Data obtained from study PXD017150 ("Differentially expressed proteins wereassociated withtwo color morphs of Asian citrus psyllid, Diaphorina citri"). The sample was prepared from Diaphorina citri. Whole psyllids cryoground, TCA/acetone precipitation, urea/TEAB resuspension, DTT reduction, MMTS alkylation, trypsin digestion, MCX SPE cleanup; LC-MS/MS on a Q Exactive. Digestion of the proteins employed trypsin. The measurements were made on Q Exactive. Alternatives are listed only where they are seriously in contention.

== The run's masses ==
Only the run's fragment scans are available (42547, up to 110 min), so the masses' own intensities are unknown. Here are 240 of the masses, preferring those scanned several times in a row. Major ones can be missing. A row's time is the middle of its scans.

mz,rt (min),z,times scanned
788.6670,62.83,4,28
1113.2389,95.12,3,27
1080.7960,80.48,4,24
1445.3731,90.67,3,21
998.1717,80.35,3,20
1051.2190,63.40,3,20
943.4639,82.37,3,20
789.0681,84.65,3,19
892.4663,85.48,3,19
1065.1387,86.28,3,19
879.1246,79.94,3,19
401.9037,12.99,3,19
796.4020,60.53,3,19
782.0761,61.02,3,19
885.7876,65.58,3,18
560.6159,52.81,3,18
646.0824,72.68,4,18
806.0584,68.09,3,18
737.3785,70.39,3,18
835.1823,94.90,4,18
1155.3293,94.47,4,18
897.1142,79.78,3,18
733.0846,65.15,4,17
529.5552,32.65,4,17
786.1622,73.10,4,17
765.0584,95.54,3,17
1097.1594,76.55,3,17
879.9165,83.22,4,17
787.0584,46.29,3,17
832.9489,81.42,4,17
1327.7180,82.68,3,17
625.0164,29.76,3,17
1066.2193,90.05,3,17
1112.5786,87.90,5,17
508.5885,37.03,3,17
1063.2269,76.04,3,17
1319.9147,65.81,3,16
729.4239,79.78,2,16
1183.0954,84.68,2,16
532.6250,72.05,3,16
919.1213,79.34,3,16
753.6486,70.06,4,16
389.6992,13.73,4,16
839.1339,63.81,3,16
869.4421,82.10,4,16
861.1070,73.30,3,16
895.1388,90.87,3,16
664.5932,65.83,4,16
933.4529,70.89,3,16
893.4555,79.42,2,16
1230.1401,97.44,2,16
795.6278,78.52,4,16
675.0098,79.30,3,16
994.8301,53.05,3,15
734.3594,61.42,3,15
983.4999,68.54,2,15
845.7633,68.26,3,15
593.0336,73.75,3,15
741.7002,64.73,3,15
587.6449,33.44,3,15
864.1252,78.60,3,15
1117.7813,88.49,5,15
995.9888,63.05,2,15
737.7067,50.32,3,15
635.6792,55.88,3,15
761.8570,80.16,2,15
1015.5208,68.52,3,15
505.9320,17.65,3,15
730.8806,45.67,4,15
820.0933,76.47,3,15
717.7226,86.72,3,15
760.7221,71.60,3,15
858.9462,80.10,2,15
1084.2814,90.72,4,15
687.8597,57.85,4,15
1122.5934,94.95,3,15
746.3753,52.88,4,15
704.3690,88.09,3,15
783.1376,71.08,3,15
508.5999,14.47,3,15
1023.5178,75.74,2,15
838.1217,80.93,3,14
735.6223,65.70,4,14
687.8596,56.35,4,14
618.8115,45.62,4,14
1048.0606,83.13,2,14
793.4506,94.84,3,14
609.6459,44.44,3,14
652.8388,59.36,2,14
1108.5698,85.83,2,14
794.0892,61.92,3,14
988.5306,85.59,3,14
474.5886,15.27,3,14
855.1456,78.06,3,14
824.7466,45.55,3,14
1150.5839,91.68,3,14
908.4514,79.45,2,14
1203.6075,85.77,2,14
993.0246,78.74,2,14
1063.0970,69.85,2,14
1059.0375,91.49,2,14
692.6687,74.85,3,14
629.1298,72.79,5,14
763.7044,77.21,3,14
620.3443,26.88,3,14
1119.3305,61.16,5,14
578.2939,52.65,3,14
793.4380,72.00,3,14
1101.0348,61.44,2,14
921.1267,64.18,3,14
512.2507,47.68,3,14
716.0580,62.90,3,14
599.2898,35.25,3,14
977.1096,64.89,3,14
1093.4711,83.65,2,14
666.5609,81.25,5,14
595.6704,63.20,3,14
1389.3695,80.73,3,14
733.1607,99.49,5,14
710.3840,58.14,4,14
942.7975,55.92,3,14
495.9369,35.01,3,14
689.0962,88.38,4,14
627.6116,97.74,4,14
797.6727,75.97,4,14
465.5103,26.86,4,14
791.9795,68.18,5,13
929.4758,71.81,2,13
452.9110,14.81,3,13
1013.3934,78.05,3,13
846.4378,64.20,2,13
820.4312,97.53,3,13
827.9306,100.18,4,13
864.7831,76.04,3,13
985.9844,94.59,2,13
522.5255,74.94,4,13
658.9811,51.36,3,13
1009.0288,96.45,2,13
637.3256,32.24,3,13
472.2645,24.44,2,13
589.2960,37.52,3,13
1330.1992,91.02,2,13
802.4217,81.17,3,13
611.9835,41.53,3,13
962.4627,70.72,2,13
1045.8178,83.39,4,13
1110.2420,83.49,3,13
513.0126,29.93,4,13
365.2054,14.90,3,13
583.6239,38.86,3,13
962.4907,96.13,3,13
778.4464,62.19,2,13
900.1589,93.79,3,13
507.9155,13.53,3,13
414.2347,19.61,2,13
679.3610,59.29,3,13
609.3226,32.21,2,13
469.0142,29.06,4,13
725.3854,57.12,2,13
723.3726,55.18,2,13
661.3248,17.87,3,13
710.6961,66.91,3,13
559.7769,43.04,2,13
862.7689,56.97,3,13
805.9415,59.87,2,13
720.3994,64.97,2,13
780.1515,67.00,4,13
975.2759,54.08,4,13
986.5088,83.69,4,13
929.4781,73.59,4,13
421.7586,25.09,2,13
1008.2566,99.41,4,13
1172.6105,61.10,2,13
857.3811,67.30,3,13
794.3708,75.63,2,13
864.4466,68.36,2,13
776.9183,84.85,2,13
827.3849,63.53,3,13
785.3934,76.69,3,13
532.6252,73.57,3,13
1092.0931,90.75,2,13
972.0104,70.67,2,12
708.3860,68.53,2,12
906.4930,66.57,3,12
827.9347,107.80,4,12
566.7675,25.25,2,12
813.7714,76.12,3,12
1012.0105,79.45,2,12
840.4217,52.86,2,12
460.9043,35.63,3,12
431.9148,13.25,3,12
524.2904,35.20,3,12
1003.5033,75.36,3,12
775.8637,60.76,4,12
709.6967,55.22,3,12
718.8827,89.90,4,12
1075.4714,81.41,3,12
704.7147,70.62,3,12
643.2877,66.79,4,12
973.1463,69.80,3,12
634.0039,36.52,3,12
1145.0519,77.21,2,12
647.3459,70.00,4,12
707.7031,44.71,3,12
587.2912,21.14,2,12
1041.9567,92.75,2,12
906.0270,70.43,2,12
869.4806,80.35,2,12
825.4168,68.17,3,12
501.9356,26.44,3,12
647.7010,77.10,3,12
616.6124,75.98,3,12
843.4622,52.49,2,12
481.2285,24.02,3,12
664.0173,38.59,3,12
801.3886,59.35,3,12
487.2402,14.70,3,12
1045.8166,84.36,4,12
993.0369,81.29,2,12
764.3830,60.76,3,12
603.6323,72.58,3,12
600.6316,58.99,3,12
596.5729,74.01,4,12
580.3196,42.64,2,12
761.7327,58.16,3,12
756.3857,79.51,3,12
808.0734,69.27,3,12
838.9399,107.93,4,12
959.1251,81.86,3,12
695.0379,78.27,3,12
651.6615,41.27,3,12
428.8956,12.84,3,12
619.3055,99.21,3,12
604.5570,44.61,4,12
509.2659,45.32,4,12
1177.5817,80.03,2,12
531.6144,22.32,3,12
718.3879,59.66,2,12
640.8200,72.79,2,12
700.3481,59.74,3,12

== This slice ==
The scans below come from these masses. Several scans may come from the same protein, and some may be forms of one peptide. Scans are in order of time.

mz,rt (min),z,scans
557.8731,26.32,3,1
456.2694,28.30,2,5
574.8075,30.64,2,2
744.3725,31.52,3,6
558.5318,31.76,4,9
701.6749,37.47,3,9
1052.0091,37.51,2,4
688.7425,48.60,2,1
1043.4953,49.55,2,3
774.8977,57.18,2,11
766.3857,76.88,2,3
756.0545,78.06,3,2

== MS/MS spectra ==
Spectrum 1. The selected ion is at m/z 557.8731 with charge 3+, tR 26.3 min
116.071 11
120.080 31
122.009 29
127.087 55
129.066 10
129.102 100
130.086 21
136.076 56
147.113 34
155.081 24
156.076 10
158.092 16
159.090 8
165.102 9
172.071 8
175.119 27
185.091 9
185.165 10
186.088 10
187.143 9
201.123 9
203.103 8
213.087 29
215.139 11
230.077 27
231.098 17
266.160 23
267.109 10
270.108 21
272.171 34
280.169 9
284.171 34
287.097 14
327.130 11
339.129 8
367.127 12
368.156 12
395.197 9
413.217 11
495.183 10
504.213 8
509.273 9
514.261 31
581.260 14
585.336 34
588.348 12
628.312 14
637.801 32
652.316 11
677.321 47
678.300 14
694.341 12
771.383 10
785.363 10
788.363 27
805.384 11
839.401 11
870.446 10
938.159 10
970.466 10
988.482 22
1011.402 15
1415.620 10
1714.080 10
What each peak is:
m/z 147.113: y1 +K
m/z 284.171: y2 +H
m/z 413.217: y3 +E
m/z 514.261: y4 +T
m/z 677.321: y5 +Y
m/z 805.384: y6 +Q
m/z 1011.402: y8 +GC[Methylthio]
m/z 155.081: b2 +GP
m/z 270.108: b3 +D
m/z 129.102: y1-H2O
m/z 130.086: y1-NH3
m/z 266.160: y2-H2O
m/z 788.363: y6-NH3
m/z 367.127: b4-NH3
m/z 495.183: b6-NH3
m/z 127.087: a2
m/z 327.130: internal PDN
m/z 368.156: internal TEH
m/z 136.076: Imm-Y
Candidates:
1. GPDNAGC[Methylthio]GC[Methylthio]QYTEHK (prob. 99%)
Protein: Papilin (LOC103506440, A0A3Q0ISG3)

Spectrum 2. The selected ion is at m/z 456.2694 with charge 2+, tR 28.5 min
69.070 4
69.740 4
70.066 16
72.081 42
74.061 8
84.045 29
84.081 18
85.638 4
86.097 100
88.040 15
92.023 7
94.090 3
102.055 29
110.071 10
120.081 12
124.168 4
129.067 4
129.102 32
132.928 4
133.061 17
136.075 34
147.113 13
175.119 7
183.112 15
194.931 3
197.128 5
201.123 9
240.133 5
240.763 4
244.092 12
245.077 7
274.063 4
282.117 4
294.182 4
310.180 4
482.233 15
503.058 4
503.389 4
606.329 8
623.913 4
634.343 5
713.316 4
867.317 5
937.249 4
What each peak is: no ion series assigned
Candidates: not identified

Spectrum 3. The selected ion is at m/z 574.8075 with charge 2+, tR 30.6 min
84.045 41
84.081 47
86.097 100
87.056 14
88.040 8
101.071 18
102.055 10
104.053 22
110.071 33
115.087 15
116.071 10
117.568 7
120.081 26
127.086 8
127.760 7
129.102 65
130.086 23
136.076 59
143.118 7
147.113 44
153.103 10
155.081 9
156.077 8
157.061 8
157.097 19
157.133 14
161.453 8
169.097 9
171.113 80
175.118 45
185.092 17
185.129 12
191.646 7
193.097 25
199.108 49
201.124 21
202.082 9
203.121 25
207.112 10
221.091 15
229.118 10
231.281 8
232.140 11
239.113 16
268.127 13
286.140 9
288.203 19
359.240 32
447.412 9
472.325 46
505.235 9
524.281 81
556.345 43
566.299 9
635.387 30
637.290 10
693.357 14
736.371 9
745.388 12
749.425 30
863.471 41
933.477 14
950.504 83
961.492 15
What each peak is:
m/z 175.118: y1 +R
m/z 288.203: y2 +I
m/z 359.240: y3 +A
m/z 472.325: y4 +L
m/z 635.387: y5 +Y
m/z 749.425: y6 +N
m/z 863.471: y7 +N
m/z 950.504: y8 +S
m/z 524.281: y9++ +P
m/z 199.108: b2 +TP
m/z 286.140: b3 +S
m/z 933.477: y8-NH3
m/z 268.127: b3-H2O
m/z 171.113: a2
m/z 157.097: internal PS-CO
m/z 157.133: internal LA-CO
m/z 185.092: internal PS
m/z 185.129: internal LA
m/z 202.082: internal SN
m/z 86.097: Imm-L/I
m/z 87.056: Imm-N
m/z 136.076: Imm-Y
Candidates:
1. TPSNNYLAIR (prob. 99%)
Protein: Papilin (LOC103506440, A0A3Q0ISG3)

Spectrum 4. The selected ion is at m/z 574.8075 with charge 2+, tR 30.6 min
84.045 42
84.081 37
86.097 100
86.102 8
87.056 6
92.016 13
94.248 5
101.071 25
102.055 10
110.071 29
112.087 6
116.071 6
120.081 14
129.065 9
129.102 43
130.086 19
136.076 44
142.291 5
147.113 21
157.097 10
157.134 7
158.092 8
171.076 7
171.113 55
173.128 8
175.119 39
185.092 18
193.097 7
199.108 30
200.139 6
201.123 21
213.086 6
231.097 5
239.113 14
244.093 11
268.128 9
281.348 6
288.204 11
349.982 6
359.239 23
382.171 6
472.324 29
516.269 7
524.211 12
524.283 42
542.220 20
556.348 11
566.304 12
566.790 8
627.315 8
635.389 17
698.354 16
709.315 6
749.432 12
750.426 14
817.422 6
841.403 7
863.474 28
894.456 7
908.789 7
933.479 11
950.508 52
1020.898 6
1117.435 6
The same precursor as scan 3 and at about the same time. The peaks in common include that scan's y2, y3, y4, y5, y6, y7, y8 and y9++.
What each peak is:
m/z 175.119: y1 +R
m/z 288.204: y2 +I
m/z 359.239: y3 +A
m/z 472.324: y4 +L
m/z 635.389: y5 +Y
m/z 749.432: y6 +N
m/z 863.474: y7 +N
m/z 950.508: y8 +S
m/z 524.283: y9++ +P
m/z 199.108: b2 +TP
m/z 158.092: y1-NH3
m/z 933.479: y8-NH3
m/z 268.128: b3-H2O
m/z 382.171: b4-H2O
m/z 171.113: a2
m/z 157.097: internal PS-CO
m/z 185.092: internal PS
m/z 86.097: Imm-L/I
m/z 87.056: Imm-N
m/z 112.087: Imm-R-NH3
m/z 136.076: Imm-Y
Candidates:
1. TPSNNYLAIR (prob. 99%)
Protein: Papilin (LOC103506440, A0A3Q0ISG3)

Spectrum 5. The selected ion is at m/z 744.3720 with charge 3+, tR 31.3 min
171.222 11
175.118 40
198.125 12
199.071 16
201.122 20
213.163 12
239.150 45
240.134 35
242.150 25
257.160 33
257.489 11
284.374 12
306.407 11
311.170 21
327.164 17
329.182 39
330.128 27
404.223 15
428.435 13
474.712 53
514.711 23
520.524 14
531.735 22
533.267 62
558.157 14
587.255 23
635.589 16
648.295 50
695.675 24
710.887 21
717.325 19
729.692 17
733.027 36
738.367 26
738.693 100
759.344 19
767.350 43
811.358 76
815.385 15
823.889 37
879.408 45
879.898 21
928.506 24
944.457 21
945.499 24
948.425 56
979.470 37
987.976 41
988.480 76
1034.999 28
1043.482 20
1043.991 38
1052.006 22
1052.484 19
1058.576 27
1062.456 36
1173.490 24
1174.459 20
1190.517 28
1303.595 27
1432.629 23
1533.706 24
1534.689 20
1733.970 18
What each peak is:
m/z 175.118: y1 +R
m/z 404.223: y3 +TQ
m/z 533.267: y4 +E
m/z 648.295: y5 +D
m/z 811.358: y6 +Y
m/z 948.425: y7 +H
m/z 474.712: y7++
m/z 1062.456: y8 +N
m/z 531.735: y8++
m/z 1190.517: y9 +Q
m/z 1303.595: y10 +L
m/z 1432.629: y11 +E
m/z 1533.706: y12 +T
m/z 767.350: y12++
m/z 823.889: y13++ +L
m/z 944.457: y15++ +LQ
m/z 987.976: y16++ +S
m/z 1052.006: y17++ +Q
m/z 257.160: b2 +KQ
m/z 928.506: b8
m/z 710.887: b12++
m/z 1173.490: y9-NH3
m/z 587.255: y9-NH3++
m/z 815.385: y13-NH3++
m/z 879.408: y14-NH3++
m/z 979.470: y16-NH3++
m/z 1043.482: y17-NH3++
m/z 239.150: b2-H2O
m/z 240.134: b2-NH3
m/z 327.164: b3-NH3
m/z 738.367: parent-H2O+++
m/z 738.693: parent-NH3+++
m/z 201.122: internal SL
m/z 242.150: internal LQ
m/z 311.170: internal QSL-H2O
m/z 329.182: internal QSL
m/z 988.480: y16++ isotope
m/z 1043.991: y17-NH3++ isotope
Candidates:
1. KQSLQLTELQNHYDETQR (prob. 99%)
Protein: Paramyosin, short form-like (LOC103517606, A0A1S3DG15)

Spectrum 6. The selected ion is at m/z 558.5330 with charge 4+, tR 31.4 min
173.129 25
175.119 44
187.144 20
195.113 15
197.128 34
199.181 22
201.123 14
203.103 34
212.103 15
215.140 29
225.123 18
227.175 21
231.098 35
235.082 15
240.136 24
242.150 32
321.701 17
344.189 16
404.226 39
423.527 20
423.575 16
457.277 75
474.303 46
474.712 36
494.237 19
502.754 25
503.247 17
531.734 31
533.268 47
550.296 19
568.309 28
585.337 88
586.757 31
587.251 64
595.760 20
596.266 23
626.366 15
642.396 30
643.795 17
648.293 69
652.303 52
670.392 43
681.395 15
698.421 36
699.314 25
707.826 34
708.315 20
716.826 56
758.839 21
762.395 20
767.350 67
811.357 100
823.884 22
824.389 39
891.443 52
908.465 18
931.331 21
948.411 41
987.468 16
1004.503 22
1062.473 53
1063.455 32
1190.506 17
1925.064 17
The same neutral mass as scan 5, at another charge and at about the same time. The peaks in common include that scan's y6, y7, y7++, y8, y8++, y9, y12++ and y13++.
What each peak is:
m/z 175.119: y1 +R
m/z 404.226: y3 +TQ
m/z 533.268: y4 +E
m/z 648.293: y5 +D
m/z 811.357: y6 +Y
m/z 948.411: y7 +H
m/z 474.712: y7++
m/z 1062.473: y8 +N
m/z 531.734: y8++
m/z 1190.506: y9 +Q
m/z 595.760: y9++
m/z 652.303: y10++ +L
m/z 716.826: y11++ +E
m/z 767.350: y12++ +T
m/z 823.884: y13++ +L
m/z 344.189: b3 +KQS
m/z 457.277: b4 +L
m/z 585.337: b5 +Q
m/z 698.421: b6 +L
m/z 586.757: y9-H2O++
m/z 587.251: y9-NH3++
m/z 643.795: y10-NH3++
m/z 707.826: y11-H2O++
m/z 708.315: y11-NH3++
m/z 758.839: y12-NH3++
m/z 240.136: b2-NH3
m/z 568.309: b5-NH3
m/z 681.395: b6-NH3
m/z 173.129: internal SL-CO
m/z 187.144: internal LT-CO
m/z 197.128: internal LT-H2O
m/z 201.123: internal SL
m/z 203.103: internal TE-CO
m/z 215.140: internal LT
m/z 231.098: internal TE
m/z 242.150: internal LQ
m/z 596.266: y9++ isotope
m/z 824.389: y13++ isotope
Candidates:
1. KQSLQLTELQNHYDETQR (prob. 99%)
Protein: Paramyosin, short form-like (LOC103517606, A0A1S3DG15)

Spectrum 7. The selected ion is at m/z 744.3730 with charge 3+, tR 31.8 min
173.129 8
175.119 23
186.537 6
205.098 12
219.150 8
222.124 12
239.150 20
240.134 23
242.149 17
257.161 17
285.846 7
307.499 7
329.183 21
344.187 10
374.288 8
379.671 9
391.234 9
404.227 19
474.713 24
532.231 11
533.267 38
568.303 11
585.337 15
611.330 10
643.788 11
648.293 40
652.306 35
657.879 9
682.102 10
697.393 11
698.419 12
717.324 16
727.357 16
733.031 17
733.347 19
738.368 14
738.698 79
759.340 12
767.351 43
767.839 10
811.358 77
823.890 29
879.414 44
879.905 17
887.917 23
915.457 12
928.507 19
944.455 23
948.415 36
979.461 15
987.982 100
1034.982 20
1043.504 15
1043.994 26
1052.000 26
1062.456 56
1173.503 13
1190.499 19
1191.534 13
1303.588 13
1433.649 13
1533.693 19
The same precursor as scan 5. Recurring here: that scan's y9, y10, y12, y12++, y13++, y15++, y16++ and y17++.
What each peak is:
m/z 175.119: y1 +R
m/z 404.227: y3 +TQ
m/z 533.267: y4 +E
m/z 648.293: y5 +D
m/z 811.358: y6 +Y
m/z 948.415: y7 +H
m/z 474.713: y7++
m/z 1062.456: y8 +N
m/z 1190.499: y9 +Q
m/z 1303.588: y10 +L
m/z 652.306: y10++
m/z 1533.693: y12 +TE
m/z 767.351: y12++
m/z 823.890: y13++ +L
m/z 887.917: y14++ +Q
m/z 944.455: y15++ +L
m/z 987.982: y16++ +S
m/z 1052.000: y17++ +Q
m/z 257.161: b2 +KQ
m/z 344.187: b3 +S
m/z 585.337: b5 +LQ
m/z 698.419: b6 +L
m/z 928.507: b8 +TE
m/z 1173.503: y9-NH3
m/z 643.788: y10-NH3++
m/z 879.414: y14-NH3++
m/z 979.461: y16-NH3++
m/z 1043.504: y17-NH3++
m/z 239.150: b2-H2O
m/z 240.134: b2-NH3
m/z 568.303: b5-NH3
m/z 391.234: b7-H2O++
m/z 738.368: parent-H2O+++
m/z 738.698: parent-NH3+++
m/z 242.149: internal LQ
m/z 329.183: internal QSL
Candidates:
1. KQSLQLTELQNHYDETQR (prob. 99%)
Protein: Paramyosin, short form-like (LOC103517606, A0A1S3DG15)

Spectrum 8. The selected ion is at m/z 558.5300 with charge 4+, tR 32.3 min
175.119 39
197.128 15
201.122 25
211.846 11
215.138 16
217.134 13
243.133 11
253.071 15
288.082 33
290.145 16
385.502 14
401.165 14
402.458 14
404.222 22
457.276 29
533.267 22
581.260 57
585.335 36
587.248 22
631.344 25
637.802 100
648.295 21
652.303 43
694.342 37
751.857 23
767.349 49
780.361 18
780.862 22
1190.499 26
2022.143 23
Same neutral mass as scan 5, at another charge. Shared peaks include that scan's y1, y3, y4, y5 and y12++.
What each peak is:
m/z 175.119: y1 +R
m/z 404.222: y3 +TQ
m/z 533.267: y4 +E
m/z 648.295: y5 +D
m/z 652.303: y10++
m/z 767.349: y12++ +TE
m/z 457.276: b4
m/z 585.335: b5 +Q
m/z 587.248: y9-NH3++
Candidates:
1. KQSLQLTELQNHYDETQR (prob. 99%)
Protein: Paramyosin, short form-like (LOC103517606, A0A1S3DG15)

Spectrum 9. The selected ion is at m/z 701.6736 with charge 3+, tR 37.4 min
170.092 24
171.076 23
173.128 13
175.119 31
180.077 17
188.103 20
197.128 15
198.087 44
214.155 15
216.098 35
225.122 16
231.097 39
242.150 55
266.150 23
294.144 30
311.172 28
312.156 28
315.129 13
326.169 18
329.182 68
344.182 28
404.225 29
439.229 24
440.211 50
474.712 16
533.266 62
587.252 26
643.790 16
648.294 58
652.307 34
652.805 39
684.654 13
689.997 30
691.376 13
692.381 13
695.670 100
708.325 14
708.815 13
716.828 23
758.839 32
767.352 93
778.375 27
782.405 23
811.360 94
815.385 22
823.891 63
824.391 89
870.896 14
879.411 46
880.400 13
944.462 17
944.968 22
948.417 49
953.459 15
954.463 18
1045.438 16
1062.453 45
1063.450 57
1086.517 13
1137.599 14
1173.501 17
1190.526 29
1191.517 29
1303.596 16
Against scan 8, this peptide measures about 128.09 Da lighter. The peaks in common include scan 8's y1, y3, y4, y5, y10++ and y12++. Moved by the same mass: scan 8's b4 to 329.182 (b3 here).
What each peak is:
m/z 175.119: y1 +R
m/z 404.225: y3 +TQ
m/z 533.266: y4 +E
m/z 648.294: y5 +D
m/z 811.360: y6 +Y
m/z 948.417: y7 +H
m/z 474.712: y7++
m/z 1062.453: y8 +N
m/z 1190.526: y9 +Q
m/z 1303.596: y10 +L
m/z 652.307: y10++
m/z 716.828: y11++ +E
m/z 767.352: y12++ +T
m/z 823.891: y13++ +L
m/z 944.462: y15++ +LQ
m/z 216.098: b2 +QS
m/z 329.182: b3 +L
m/z 1045.438: y8-NH3
m/z 1173.501: y9-NH3
m/z 587.252: y9-NH3++
m/z 643.790: y10-NH3++
m/z 758.839: y12-NH3++
m/z 815.385: y13-NH3++
m/z 879.411: y14-NH3++
m/z 198.087: b2-H2O
m/z 311.172: b3-H2O
m/z 312.156: b3-NH3
m/z 439.229: b4-H2O
m/z 440.211: b4-NH3
m/z 782.405: b7-H2O
m/z 1137.599: b10-H2O
m/z 188.103: a2
m/z 695.670: parent-H2O+++
m/z 214.155: internal LQ-CO
m/z 231.097: internal TE
m/z 242.150: internal LQ
m/z 326.169: internal LTE-H2O
m/z 344.182: internal LTE
m/z 652.805: y10++ isotope
m/z 824.391: y13++ isotope
m/z 944.968: y15++ isotope
m/z 1063.450: y8 isotope
Candidates:
1. QSLQLTELQNHYDETQR (prob. 99%)
Protein: Paramyosin, short form-like (LOC103517606, A0A1S3DG15)

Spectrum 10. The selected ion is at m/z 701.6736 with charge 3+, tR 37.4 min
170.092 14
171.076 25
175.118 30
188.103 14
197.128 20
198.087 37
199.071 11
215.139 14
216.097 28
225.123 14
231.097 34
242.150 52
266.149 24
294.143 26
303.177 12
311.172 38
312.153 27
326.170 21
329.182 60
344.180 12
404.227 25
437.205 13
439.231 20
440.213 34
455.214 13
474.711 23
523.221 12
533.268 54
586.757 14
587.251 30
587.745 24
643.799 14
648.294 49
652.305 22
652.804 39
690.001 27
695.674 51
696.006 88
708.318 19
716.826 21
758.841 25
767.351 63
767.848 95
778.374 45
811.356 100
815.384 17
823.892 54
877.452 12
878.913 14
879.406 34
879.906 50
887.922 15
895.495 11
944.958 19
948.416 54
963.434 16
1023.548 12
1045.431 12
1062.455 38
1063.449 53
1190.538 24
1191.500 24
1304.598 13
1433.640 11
Same precursor as scan 9 and at about the same time. Recurring here: scan 9's y6, y7, y7++, y8, y10++, y11++, y12++ and y13++.
What each peak is:
m/z 175.118: y1 +R
m/z 303.177: y2 +Q
m/z 404.227: y3 +T
m/z 533.268: y4 +E
m/z 648.294: y5 +D
m/z 811.356: y6 +Y
m/z 948.416: y7 +H
m/z 474.711: y7++
m/z 1062.455: y8 +N
m/z 652.305: y10++ +LQ
m/z 716.826: y11++ +E
m/z 767.351: y12++ +T
m/z 823.892: y13++ +L
m/z 887.922: y14++ +Q
m/z 216.097: b2 +QS
m/z 329.182: b3 +L
m/z 1045.431: y8-NH3
m/z 523.221: y8-NH3++
m/z 586.757: y9-H2O++
m/z 587.251: y9-NH3++
m/z 708.318: y11-NH3++
m/z 758.841: y12-NH3++
m/z 815.384: y13-NH3++
m/z 878.913: y14-H2O++
m/z 879.406: y14-NH3++
m/z 198.087: b2-H2O
m/z 199.071: b2-NH3
m/z 311.172: b3-H2O
m/z 312.153: b3-NH3
m/z 439.231: b4-H2O
m/z 440.213: b4-NH3
m/z 895.495: b8-H2O
m/z 1023.548: b9-H2O
m/z 188.103: a2
m/z 695.674: parent-H2O+++
m/z 696.006: parent-NH3+++
m/z 197.128: internal LT-H2O
m/z 215.139: internal LT
m/z 231.097: internal TE
m/z 242.150: internal LQ
m/z 326.170: internal LTE-H2O
m/z 344.180: internal LTE
m/z 767.848: y12++ isotope
m/z 879.906: y14-NH3++ isotope
Candidates:
1. QSLQLTELQNHYDETQR (prob. 99%)
Protein: Paramyosin, short form-like (LOC103517606, A0A1S3DG15)

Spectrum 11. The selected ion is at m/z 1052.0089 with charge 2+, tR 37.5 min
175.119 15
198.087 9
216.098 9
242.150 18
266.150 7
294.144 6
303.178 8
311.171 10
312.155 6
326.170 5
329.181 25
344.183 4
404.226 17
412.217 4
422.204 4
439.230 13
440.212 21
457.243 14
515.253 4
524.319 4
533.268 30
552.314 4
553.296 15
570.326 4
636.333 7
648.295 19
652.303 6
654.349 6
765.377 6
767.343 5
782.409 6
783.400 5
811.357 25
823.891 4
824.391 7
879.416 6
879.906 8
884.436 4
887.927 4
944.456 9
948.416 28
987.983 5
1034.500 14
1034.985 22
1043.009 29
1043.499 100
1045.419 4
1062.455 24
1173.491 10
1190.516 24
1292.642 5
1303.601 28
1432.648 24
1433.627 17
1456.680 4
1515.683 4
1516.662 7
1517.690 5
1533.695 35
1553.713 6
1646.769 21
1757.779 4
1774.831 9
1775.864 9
Same neutral mass as scan 9, at another charge and at about the same time. Shared peaks include scan 9's y7, y8, y9, y10, y10++, y12++, y13++ and y15++.
What each peak is:
m/z 175.119: y1 +R
m/z 303.178: y2 +Q
m/z 404.226: y3 +T
m/z 533.268: y4 +E
m/z 648.295: y5 +D
m/z 811.357: y6 +Y
m/z 948.416: y7 +H
m/z 1062.455: y8 +N
m/z 1190.516: y9 +Q
m/z 1303.601: y10 +L
m/z 652.303: y10++
m/z 1432.648: y11 +E
m/z 1533.695: y12 +T
m/z 767.343: y12++
m/z 1646.769: y13 +L
m/z 823.891: y13++
m/z 1774.831: y14 +Q
m/z 887.927: y14++
m/z 944.456: y15++ +L
m/z 987.983: y16++ +S
m/z 216.098: b2 +QS
m/z 329.181: b3 +L
m/z 457.243: b4 +Q
m/z 570.326: b5 +L
m/z 1292.642: b11
m/z 515.253: y4-H2O
m/z 1045.419: y8-NH3
m/z 1173.491: y9-NH3
m/z 1515.683: y12-H2O
m/z 1516.662: y12-NH3
m/z 879.416: y14-NH3++
m/z 198.087: b2-H2O
m/z 311.171: b3-H2O
m/z 312.155: b3-NH3
m/z 439.230: b4-H2O
m/z 440.212: b4-NH3
m/z 552.314: b5-H2O
m/z 553.296: b5-NH3
m/z 654.349: b6-NH3
m/z 782.409: b7-H2O
m/z 1553.713: b13-NH3
m/z 1043.009: parent-H2O++
m/z 1043.499: parent-NH3++
m/z 242.150: internal LQ
m/z 326.170: internal LTE-H2O
m/z 344.183: internal LTE
m/z 824.391: y13++ isotope
Candidates:
1. QSLQLTELQNHYDETQR (prob. 99%)
Protein: Paramyosin, short form-like (LOC103517606, A0A1S3DG15)

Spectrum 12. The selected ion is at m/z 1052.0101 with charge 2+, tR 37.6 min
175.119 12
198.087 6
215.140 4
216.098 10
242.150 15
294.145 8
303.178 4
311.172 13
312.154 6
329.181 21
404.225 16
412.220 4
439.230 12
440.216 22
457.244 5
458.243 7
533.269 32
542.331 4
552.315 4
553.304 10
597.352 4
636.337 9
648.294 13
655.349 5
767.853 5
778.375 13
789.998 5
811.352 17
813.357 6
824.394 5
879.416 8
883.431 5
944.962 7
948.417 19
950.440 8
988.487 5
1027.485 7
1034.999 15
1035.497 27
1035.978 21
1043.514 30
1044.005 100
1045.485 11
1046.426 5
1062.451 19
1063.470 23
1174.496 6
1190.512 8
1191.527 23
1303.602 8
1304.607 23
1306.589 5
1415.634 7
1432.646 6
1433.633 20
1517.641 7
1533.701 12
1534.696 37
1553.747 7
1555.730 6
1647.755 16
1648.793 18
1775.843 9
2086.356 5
Same precursor as scan 11 and at about the same time. Shared peaks include that scan's y5, y6, y7, y8, y9, y10, y11 and y12.
What each peak is:
m/z 175.119: y1 +R
m/z 303.178: y2 +Q
m/z 404.225: y3 +T
m/z 533.269: y4 +E
m/z 648.294: y5 +D
m/z 811.352: y6 +Y
m/z 948.417: y7 +H
m/z 1062.451: y8 +N
m/z 1190.512: y9 +Q
m/z 1303.602: y10 +L
m/z 1432.646: y11 +E
m/z 1533.701: y12 +T
m/z 216.098: b2 +QS
m/z 329.181: b3 +L
m/z 457.244: b4 +Q
m/z 1415.634: y11-NH3
m/z 879.416: y14-NH3++
m/z 198.087: b2-H2O
m/z 311.172: b3-H2O
m/z 312.154: b3-NH3
m/z 439.230: b4-H2O
m/z 440.216: b4-NH3
m/z 552.315: b5-H2O
m/z 553.304: b5-NH3
Candidates:
1. QSLQLTELQNHYDETQR (prob. 99%)
Protein: Paramyosin, short form-like (LOC103517606, A0A1S3DG15)

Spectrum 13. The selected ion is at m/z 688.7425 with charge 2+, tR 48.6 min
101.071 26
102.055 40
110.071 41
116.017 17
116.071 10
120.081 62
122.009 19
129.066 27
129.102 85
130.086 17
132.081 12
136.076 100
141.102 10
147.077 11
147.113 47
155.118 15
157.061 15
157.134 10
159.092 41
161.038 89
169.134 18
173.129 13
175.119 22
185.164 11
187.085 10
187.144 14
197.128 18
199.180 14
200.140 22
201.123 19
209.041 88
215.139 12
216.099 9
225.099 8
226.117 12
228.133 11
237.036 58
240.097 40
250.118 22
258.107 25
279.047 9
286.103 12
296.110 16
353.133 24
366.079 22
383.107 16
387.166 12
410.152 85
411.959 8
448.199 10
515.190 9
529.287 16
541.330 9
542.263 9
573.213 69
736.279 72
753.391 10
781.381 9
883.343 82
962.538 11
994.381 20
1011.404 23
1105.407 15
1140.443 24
What each peak is:
m/z 147.113: y1 +K
m/z 296.110: y2 +C[Methylthio]
m/z 353.133: y3 +G
m/z 410.152: y4 +G
m/z 573.213: y5 +Y
m/z 736.279: y6 +Y
m/z 883.343: y7 +F
m/z 1011.404: y8 +Q
m/z 1140.443: y9 +E
m/z 237.036: b2 +SC[Methylthio]
m/z 366.079: b3 +E
m/z 129.102: y1-H2O
m/z 130.086: y1-NH3
m/z 994.381: y8-NH3
m/z 209.041: a2
m/z 240.097: internal EQ-H2O
m/z 258.107: internal EQ
m/z 279.047: internal C[Methylthio]E
m/z 101.071: Imm-Q
m/z 102.055: Imm-E
m/z 120.081: Imm-F
m/z 136.076: Imm-Y
Candidates:
1. SC[Methylthio]EQFYYGGC[Methylthio]K (prob. 99%)
Protein: Papilin (LOC103506440, A0A3Q0ISG3)

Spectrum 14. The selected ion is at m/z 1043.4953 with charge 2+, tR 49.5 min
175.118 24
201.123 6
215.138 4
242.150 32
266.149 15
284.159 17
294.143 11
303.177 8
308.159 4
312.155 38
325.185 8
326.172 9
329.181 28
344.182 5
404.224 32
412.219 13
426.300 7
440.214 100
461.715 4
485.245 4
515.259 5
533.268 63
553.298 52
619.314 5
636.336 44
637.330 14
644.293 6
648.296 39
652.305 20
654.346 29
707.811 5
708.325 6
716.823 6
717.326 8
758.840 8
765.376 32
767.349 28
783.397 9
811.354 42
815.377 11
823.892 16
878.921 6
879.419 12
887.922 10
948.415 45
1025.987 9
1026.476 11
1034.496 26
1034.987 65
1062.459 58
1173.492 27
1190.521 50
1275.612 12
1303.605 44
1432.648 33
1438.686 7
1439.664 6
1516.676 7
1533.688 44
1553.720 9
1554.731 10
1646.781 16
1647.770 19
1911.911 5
Compared with scan 9, the neutral mass is about 17.02 Da lighter. Recurring here: scan 9's y7, y8, y9, y10, y10++, y11++, y12++ and y13++. Moved by the same mass: scan 9's b3 to 312.155.
What each peak is:
m/z 175.118: y1 +R
m/z 303.177: y2 +Q
m/z 404.224: y3 +T
m/z 533.268: y4 +E
m/z 648.296: y5 +D
m/z 811.354: y6 +Y
m/z 948.415: y7 +H
m/z 1062.459: y8 +N
m/z 1190.521: y9 +Q
m/z 1303.605: y10 +L
m/z 652.305: y10++
m/z 1432.648: y11 +E
m/z 716.823: y11++
m/z 1533.688: y12 +T
m/z 767.349: y12++
m/z 1646.781: y13 +L
m/z 823.892: y13++
m/z 887.922: y14++ +Q
m/z 312.155: b3 +[Gln->pyro-Glu]-QSL
m/z 440.214: b4 +Q
m/z 553.298: b5 +L
m/z 654.346: b6 +T
m/z 783.397: b7 +E
m/z 1438.686: b12
m/z 1553.720: b13 +D
m/z 515.259: y4-H2O
m/z 1173.492: y9-NH3
m/z 1516.676: y12-NH3
m/z 758.840: y12-NH3++
m/z 815.377: y13-NH3++
m/z 878.921: y14-H2O++
m/z 294.143: b3-H2O
m/z 636.336: b6-H2O
m/z 765.376: b7-H2O
m/z 284.159: a3
m/z 412.219: a4
m/z 1034.496: parent-H2O++
m/z 1034.987: parent-NH3++
m/z 201.123: internal SL
m/z 215.138: internal LT
m/z 242.150: internal LQ
m/z 326.172: internal LTE-H2O
m/z 329.181: internal SLQ
m/z 344.182: internal LTE
m/z 717.326: y11++ isotope
m/z 879.419: y14-H2O++ isotope
m/z 1554.731: b13 isotope
Candidates:
1. [Gln->pyro-Glu]-QSLQLTELQNHYDETQR (prob. 99%)
Protein: Paramyosin, short form-like (LOC103517606, A0A1S3DG15)

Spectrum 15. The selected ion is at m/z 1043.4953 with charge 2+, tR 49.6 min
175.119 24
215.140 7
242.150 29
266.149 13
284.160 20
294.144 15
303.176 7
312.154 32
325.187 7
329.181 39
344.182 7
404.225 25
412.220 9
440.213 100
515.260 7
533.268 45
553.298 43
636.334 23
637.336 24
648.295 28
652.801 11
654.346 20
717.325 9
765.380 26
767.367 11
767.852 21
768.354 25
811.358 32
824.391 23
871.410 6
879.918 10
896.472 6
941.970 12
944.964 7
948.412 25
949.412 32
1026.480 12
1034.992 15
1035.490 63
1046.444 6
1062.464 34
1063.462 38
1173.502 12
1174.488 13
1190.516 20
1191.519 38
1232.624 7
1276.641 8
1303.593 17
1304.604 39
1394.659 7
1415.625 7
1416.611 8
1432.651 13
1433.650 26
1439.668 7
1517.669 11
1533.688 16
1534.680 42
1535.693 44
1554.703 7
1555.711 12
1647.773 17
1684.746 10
Same precursor as scan 14 and at about the same time. Recurring here: that scan's y5, y6, y7, y8, y9, y10, y11 and y12.
What each peak is:
m/z 175.119: y1 +R
m/z 303.176: y2 +Q
m/z 404.225: y3 +T
m/z 533.268: y4 +E
m/z 648.295: y5 +D
m/z 811.358: y6 +Y
m/z 948.412: y7 +H
m/z 1062.464: y8 +N
m/z 1190.516: y9 +Q
m/z 1303.593: y10 +L
m/z 1432.651: y11 +E
m/z 1533.688: y12 +T
m/z 312.154: b3 +[Gln->pyro-Glu]-QSL
m/z 440.213: b4 +Q
m/z 553.298: b5 +L
m/z 654.346: b6 +T
m/z 896.472: b8 +EL
m/z 515.260: y4-H2O
m/z 1173.502: y9-NH3
m/z 1415.625: y11-NH3
m/z 294.144: b3-H2O
m/z 636.334: b6-H2O
m/z 765.380: b7-H2O
m/z 768.354: b13-H2O++
m/z 284.160: a3
m/z 412.220: a4
m/z 1034.992: parent-NH3++
m/z 215.140: internal LT
m/z 242.150: internal LQ
m/z 329.181: internal SLQ
m/z 344.182: internal LTE
m/z 1063.462: y8 isotope
Candidates:
1. [Gln->pyro-Glu]-QSLQLTELQNHYDETQR (prob. 99%)
Protein: Paramyosin, short form-like (LOC103517606, A0A1S3DG15)

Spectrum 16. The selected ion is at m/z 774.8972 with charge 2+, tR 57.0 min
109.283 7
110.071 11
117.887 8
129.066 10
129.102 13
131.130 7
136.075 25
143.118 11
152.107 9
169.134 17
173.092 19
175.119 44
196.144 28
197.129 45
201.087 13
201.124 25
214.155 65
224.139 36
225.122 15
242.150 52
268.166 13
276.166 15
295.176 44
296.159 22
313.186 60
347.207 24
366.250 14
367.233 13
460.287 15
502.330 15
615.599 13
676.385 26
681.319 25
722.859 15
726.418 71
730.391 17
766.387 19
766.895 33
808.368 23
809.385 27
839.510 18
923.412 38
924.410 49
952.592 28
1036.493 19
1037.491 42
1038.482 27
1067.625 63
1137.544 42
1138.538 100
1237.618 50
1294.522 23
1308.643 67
What each peak is:
m/z 175.119: y1 +R
m/z 276.166: y2 +T
m/z 347.207: y3 +A
m/z 460.287: y4 +I
m/z 808.368: y7 +QC[Methylthio]A
m/z 923.412: y8 +D
m/z 1036.493: y9 +L
m/z 1137.544: y10 +T
m/z 242.150: b2 +QL
m/z 313.186: b3 +A
m/z 224.139: b2-H2O
m/z 225.122: b2-NH3
m/z 295.176: b3-H2O
m/z 296.159: b3-NH3
m/z 214.155: a2
m/z 766.387: parent-NH3++
m/z 766.895: parent-NH3++ isotope
Candidates:
1. QLAVTLDQC[Methylthio]AIATR (prob. 99%)
Protein: Paramyosin, short form-like (LOC103517606, A0A1S3DG15)

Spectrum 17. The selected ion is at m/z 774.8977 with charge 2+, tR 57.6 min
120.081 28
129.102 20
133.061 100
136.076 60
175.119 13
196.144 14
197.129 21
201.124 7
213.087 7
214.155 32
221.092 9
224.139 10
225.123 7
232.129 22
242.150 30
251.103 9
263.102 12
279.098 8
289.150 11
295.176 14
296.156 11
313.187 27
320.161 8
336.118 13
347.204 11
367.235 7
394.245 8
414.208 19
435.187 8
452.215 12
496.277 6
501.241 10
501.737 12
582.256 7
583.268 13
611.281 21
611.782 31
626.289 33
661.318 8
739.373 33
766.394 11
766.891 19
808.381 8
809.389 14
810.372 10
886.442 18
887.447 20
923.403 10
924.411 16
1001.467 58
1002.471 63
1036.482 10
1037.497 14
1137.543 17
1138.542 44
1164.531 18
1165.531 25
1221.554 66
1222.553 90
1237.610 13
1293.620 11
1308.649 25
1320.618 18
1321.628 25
Same precursor as scan 16. Shared peaks include scan 16's b2, b3, y1, y3, y7, y8, y9 and y10.
What each peak is:
m/z 175.119: y1 +R
m/z 347.204: y3 +AT
m/z 808.381: y7
m/z 923.403: y8 +D
m/z 1036.482: y9 +L
m/z 1137.543: y10 +T
m/z 242.150: b2 +QL
m/z 313.187: b3 +A
m/z 224.139: b2-H2O
m/z 225.123: b2-NH3
m/z 295.176: b3-H2O
m/z 394.245: b4-H2O
m/z 496.277: b5-NH3
m/z 214.155: a2
Candidates:
1. QLAVTLDQC[Methylthio]AIATR (prob. 99%)
Protein: Paramyosin, short form-like (LOC103517606, A0A1S3DG15)

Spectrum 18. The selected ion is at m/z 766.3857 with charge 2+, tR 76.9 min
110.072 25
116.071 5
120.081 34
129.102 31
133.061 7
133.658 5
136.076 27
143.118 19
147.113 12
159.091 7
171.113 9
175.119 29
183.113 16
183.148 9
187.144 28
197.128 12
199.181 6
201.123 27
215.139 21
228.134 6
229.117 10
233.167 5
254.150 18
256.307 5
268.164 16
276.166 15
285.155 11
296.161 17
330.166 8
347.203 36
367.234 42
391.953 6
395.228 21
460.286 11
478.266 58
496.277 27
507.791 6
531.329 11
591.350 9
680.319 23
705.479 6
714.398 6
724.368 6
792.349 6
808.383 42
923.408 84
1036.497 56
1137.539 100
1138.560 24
Compared with scan 16, the neutral mass is about 17.02 Da lighter. Shared peaks include that scan's y1, y2, y3, y4, y7, y8, y9 and y10. Shifted by that mass: that scan's b3 to 296.161.
What each peak is:
m/z 175.119: y1 +R
m/z 276.166: y2 +T
m/z 347.203: y3 +A
m/z 460.286: y4 +I
m/z 531.329: y5 +A
m/z 680.319: y6 +C[Methylthio]
m/z 808.383: y7 +Q
m/z 923.408: y8 +D
m/z 1036.497: y9 +L
m/z 1137.539: y10 +T
m/z 296.161: b3 +[Gln->pyro-Glu]-QLA
m/z 395.228: b4 +V
m/z 496.277: b5 +T
m/z 478.266: b5-H2O
m/z 591.350: b6-H2O
m/z 197.128: a2
m/z 268.164: a3
m/z 367.234: a4
m/z 143.118: internal AV-CO
m/z 171.113: internal AV
m/z 183.113: internal VT-H2O
m/z 187.144: internal TL-CO
m/z 201.123: internal VT
m/z 215.139: internal TL
m/z 229.117: internal LD
m/z 330.166: internal TLD
Candidates:
1. [Gln->pyro-Glu]-QLAVTLDQC[Methylthio]AIATR (prob. 99%)
Protein: Paramyosin, short form-like (LOC103517606, A0A1S3DG15)

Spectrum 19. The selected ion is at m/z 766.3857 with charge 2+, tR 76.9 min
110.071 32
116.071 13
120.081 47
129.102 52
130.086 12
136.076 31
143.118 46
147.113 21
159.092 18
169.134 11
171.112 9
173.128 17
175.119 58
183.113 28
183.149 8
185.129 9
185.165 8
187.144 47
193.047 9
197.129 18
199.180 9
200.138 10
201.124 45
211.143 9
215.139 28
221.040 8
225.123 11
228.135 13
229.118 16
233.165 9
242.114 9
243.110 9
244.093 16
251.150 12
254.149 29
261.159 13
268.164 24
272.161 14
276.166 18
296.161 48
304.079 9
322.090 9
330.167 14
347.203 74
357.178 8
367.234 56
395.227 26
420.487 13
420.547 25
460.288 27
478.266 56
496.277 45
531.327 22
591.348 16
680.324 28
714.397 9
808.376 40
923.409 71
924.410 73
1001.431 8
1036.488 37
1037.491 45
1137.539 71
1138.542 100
The same precursor as scan 18 and at about the same time. Recurring here: that scan's y3, y4, y5, y6, y7, y8, y9 and y10.
What each peak is:
m/z 175.119: y1 +R
m/z 276.166: y2 +T
m/z 347.203: y3 +A
m/z 460.288: y4 +I
m/z 531.327: y5 +A
m/z 680.324: y6 +C[Methylthio]
m/z 808.376: y7 +Q
m/z 923.409: y8 +D
m/z 1036.488: y9 +L
m/z 1137.539: y10 +T
m/z 225.123: b2 +[Gln->pyro-Glu]-QL
m/z 296.161: b3 +A
m/z 395.227: b4 +V
m/z 496.277: b5 +T
m/z 1001.431: b9
m/z 478.266: b5-H2O
m/z 591.348: b6-H2O
m/z 197.129: a2
m/z 268.164: a3
m/z 367.234: a4
m/z 143.118: internal AV-CO
m/z 171.112: internal AV
m/z 173.128: internal VT-CO
m/z 183.113: internal VT-H2O
m/z 185.129: internal LA
m/z 187.144: internal TL-CO
m/z 193.047: internal C[Methylthio]A-CO
m/z 201.124: internal VT
m/z 215.139: internal TL
m/z 221.040: internal C[Methylthio]A
m/z 229.118: internal LD
m/z 244.093: internal DQ
m/z 254.149: internal AVT-H2O
m/z 272.161: internal AVT
m/z 330.167: internal TLD
m/z 357.178: internal LDQ
m/z 924.410: y8 isotope
m/z 1037.491: y9 isotope
m/z 1138.542: y10 isotope
Candidates:
1. [Gln->pyro-Glu]-QLAVTLDQC[Methylthio]AIATR (prob. 99%)
Protein: Paramyosin, short form-like (LOC103517606, A0A1S3DG15)

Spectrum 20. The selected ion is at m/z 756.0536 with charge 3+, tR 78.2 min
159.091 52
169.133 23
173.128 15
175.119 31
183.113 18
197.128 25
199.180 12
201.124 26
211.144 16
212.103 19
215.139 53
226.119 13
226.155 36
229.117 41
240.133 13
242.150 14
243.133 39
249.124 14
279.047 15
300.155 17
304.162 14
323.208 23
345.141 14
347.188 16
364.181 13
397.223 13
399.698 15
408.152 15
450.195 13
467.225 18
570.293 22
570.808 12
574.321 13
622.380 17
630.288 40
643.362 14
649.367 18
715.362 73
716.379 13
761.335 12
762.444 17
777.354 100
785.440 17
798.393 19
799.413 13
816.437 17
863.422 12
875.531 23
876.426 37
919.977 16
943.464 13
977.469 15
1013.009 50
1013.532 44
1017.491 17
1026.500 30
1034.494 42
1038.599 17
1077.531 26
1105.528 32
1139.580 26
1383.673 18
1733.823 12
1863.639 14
What each peak is:
m/z 175.119: y1 +R
m/z 304.162: y2 +E
m/z 467.225: y3 +Y
m/z 630.288: y4 +Y
m/z 777.354: y5 +F
m/z 876.426: y6 +V
m/z 977.469: y7 +T
m/z 1034.494: y8 +G
m/z 1105.528: y9 +A
m/z 229.117: b2 +ID
m/z 1013.532: b8
m/z 450.195: y3-NH3
m/z 201.124: a2
m/z 364.181: a3
m/z 323.208: internal PKP
m/z 397.223: internal PLW
m/z 159.091: Imm-W
Candidates:
1. IDYPKPLWFAGTVFYYER at M+1 (prob. 99%)
Protein: Papilin (LOC103506440, A0A3Q0ISG3)

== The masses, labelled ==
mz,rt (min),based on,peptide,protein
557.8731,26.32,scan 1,GPDNAGC[Methylthio]GC[Methylthio]QYTEHK,Papilin (A0A3Q0ISG3)
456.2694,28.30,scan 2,unknown,-
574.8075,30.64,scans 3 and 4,TPSNNYLAIR,Papilin (A0A3Q0ISG3)
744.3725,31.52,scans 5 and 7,KQSLQLTELQNHYDETQR,"Paramyosin, short form-like (A0A1S3DG15)"
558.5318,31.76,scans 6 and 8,KQSLQLTELQNHYDETQR,"Paramyosin, short form-like (A0A1S3DG15)"
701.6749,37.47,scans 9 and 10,QSLQLTELQNHYDETQR,"Paramyosin, short form-like (A0A1S3DG15)"
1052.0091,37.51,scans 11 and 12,QSLQLTELQNHYDETQR,"Paramyosin, short form-like (A0A1S3DG15)"
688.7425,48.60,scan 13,SC[Methylthio]EQFYYGGC[Methylthio]K,Papilin (A0A3Q0ISG3)
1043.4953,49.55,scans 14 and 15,[Gln->pyro-Glu]-QSLQLTELQNHYDETQR,"Paramyosin, short form-like (A0A1S3DG15)"
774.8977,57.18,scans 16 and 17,QLAVTLDQC[Methylthio]AIATR,"Paramyosin, short form-like (A0A1S3DG15)"
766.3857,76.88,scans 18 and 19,[Gln->pyro-Glu]-QLAVTLDQC[Methylthio]AIATR,"Paramyosin, short form-like (A0A1S3DG15)"
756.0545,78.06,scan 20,IDYPKPLWFAGTVFYYER at M+1,Papilin (A0A3Q0ISG3)

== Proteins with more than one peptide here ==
- Scans 1, 3, 4, 13 and 20: 4 peptides of Papilin (LOC103506440, A0A3Q0ISG3). These scans cover residues 37-46, 60-77, 816-830 and 1020-1030 of its 1223 residues.
- Scans 5, 6, 7, 8, 9, 10, 11, 12, 14, 15, 16, 17, 18 and 19: 3 peptides of Paramyosin, short form-like (LOC103517606, A0A1S3DG15). These scans cover residues 19-50 of its 68 residues.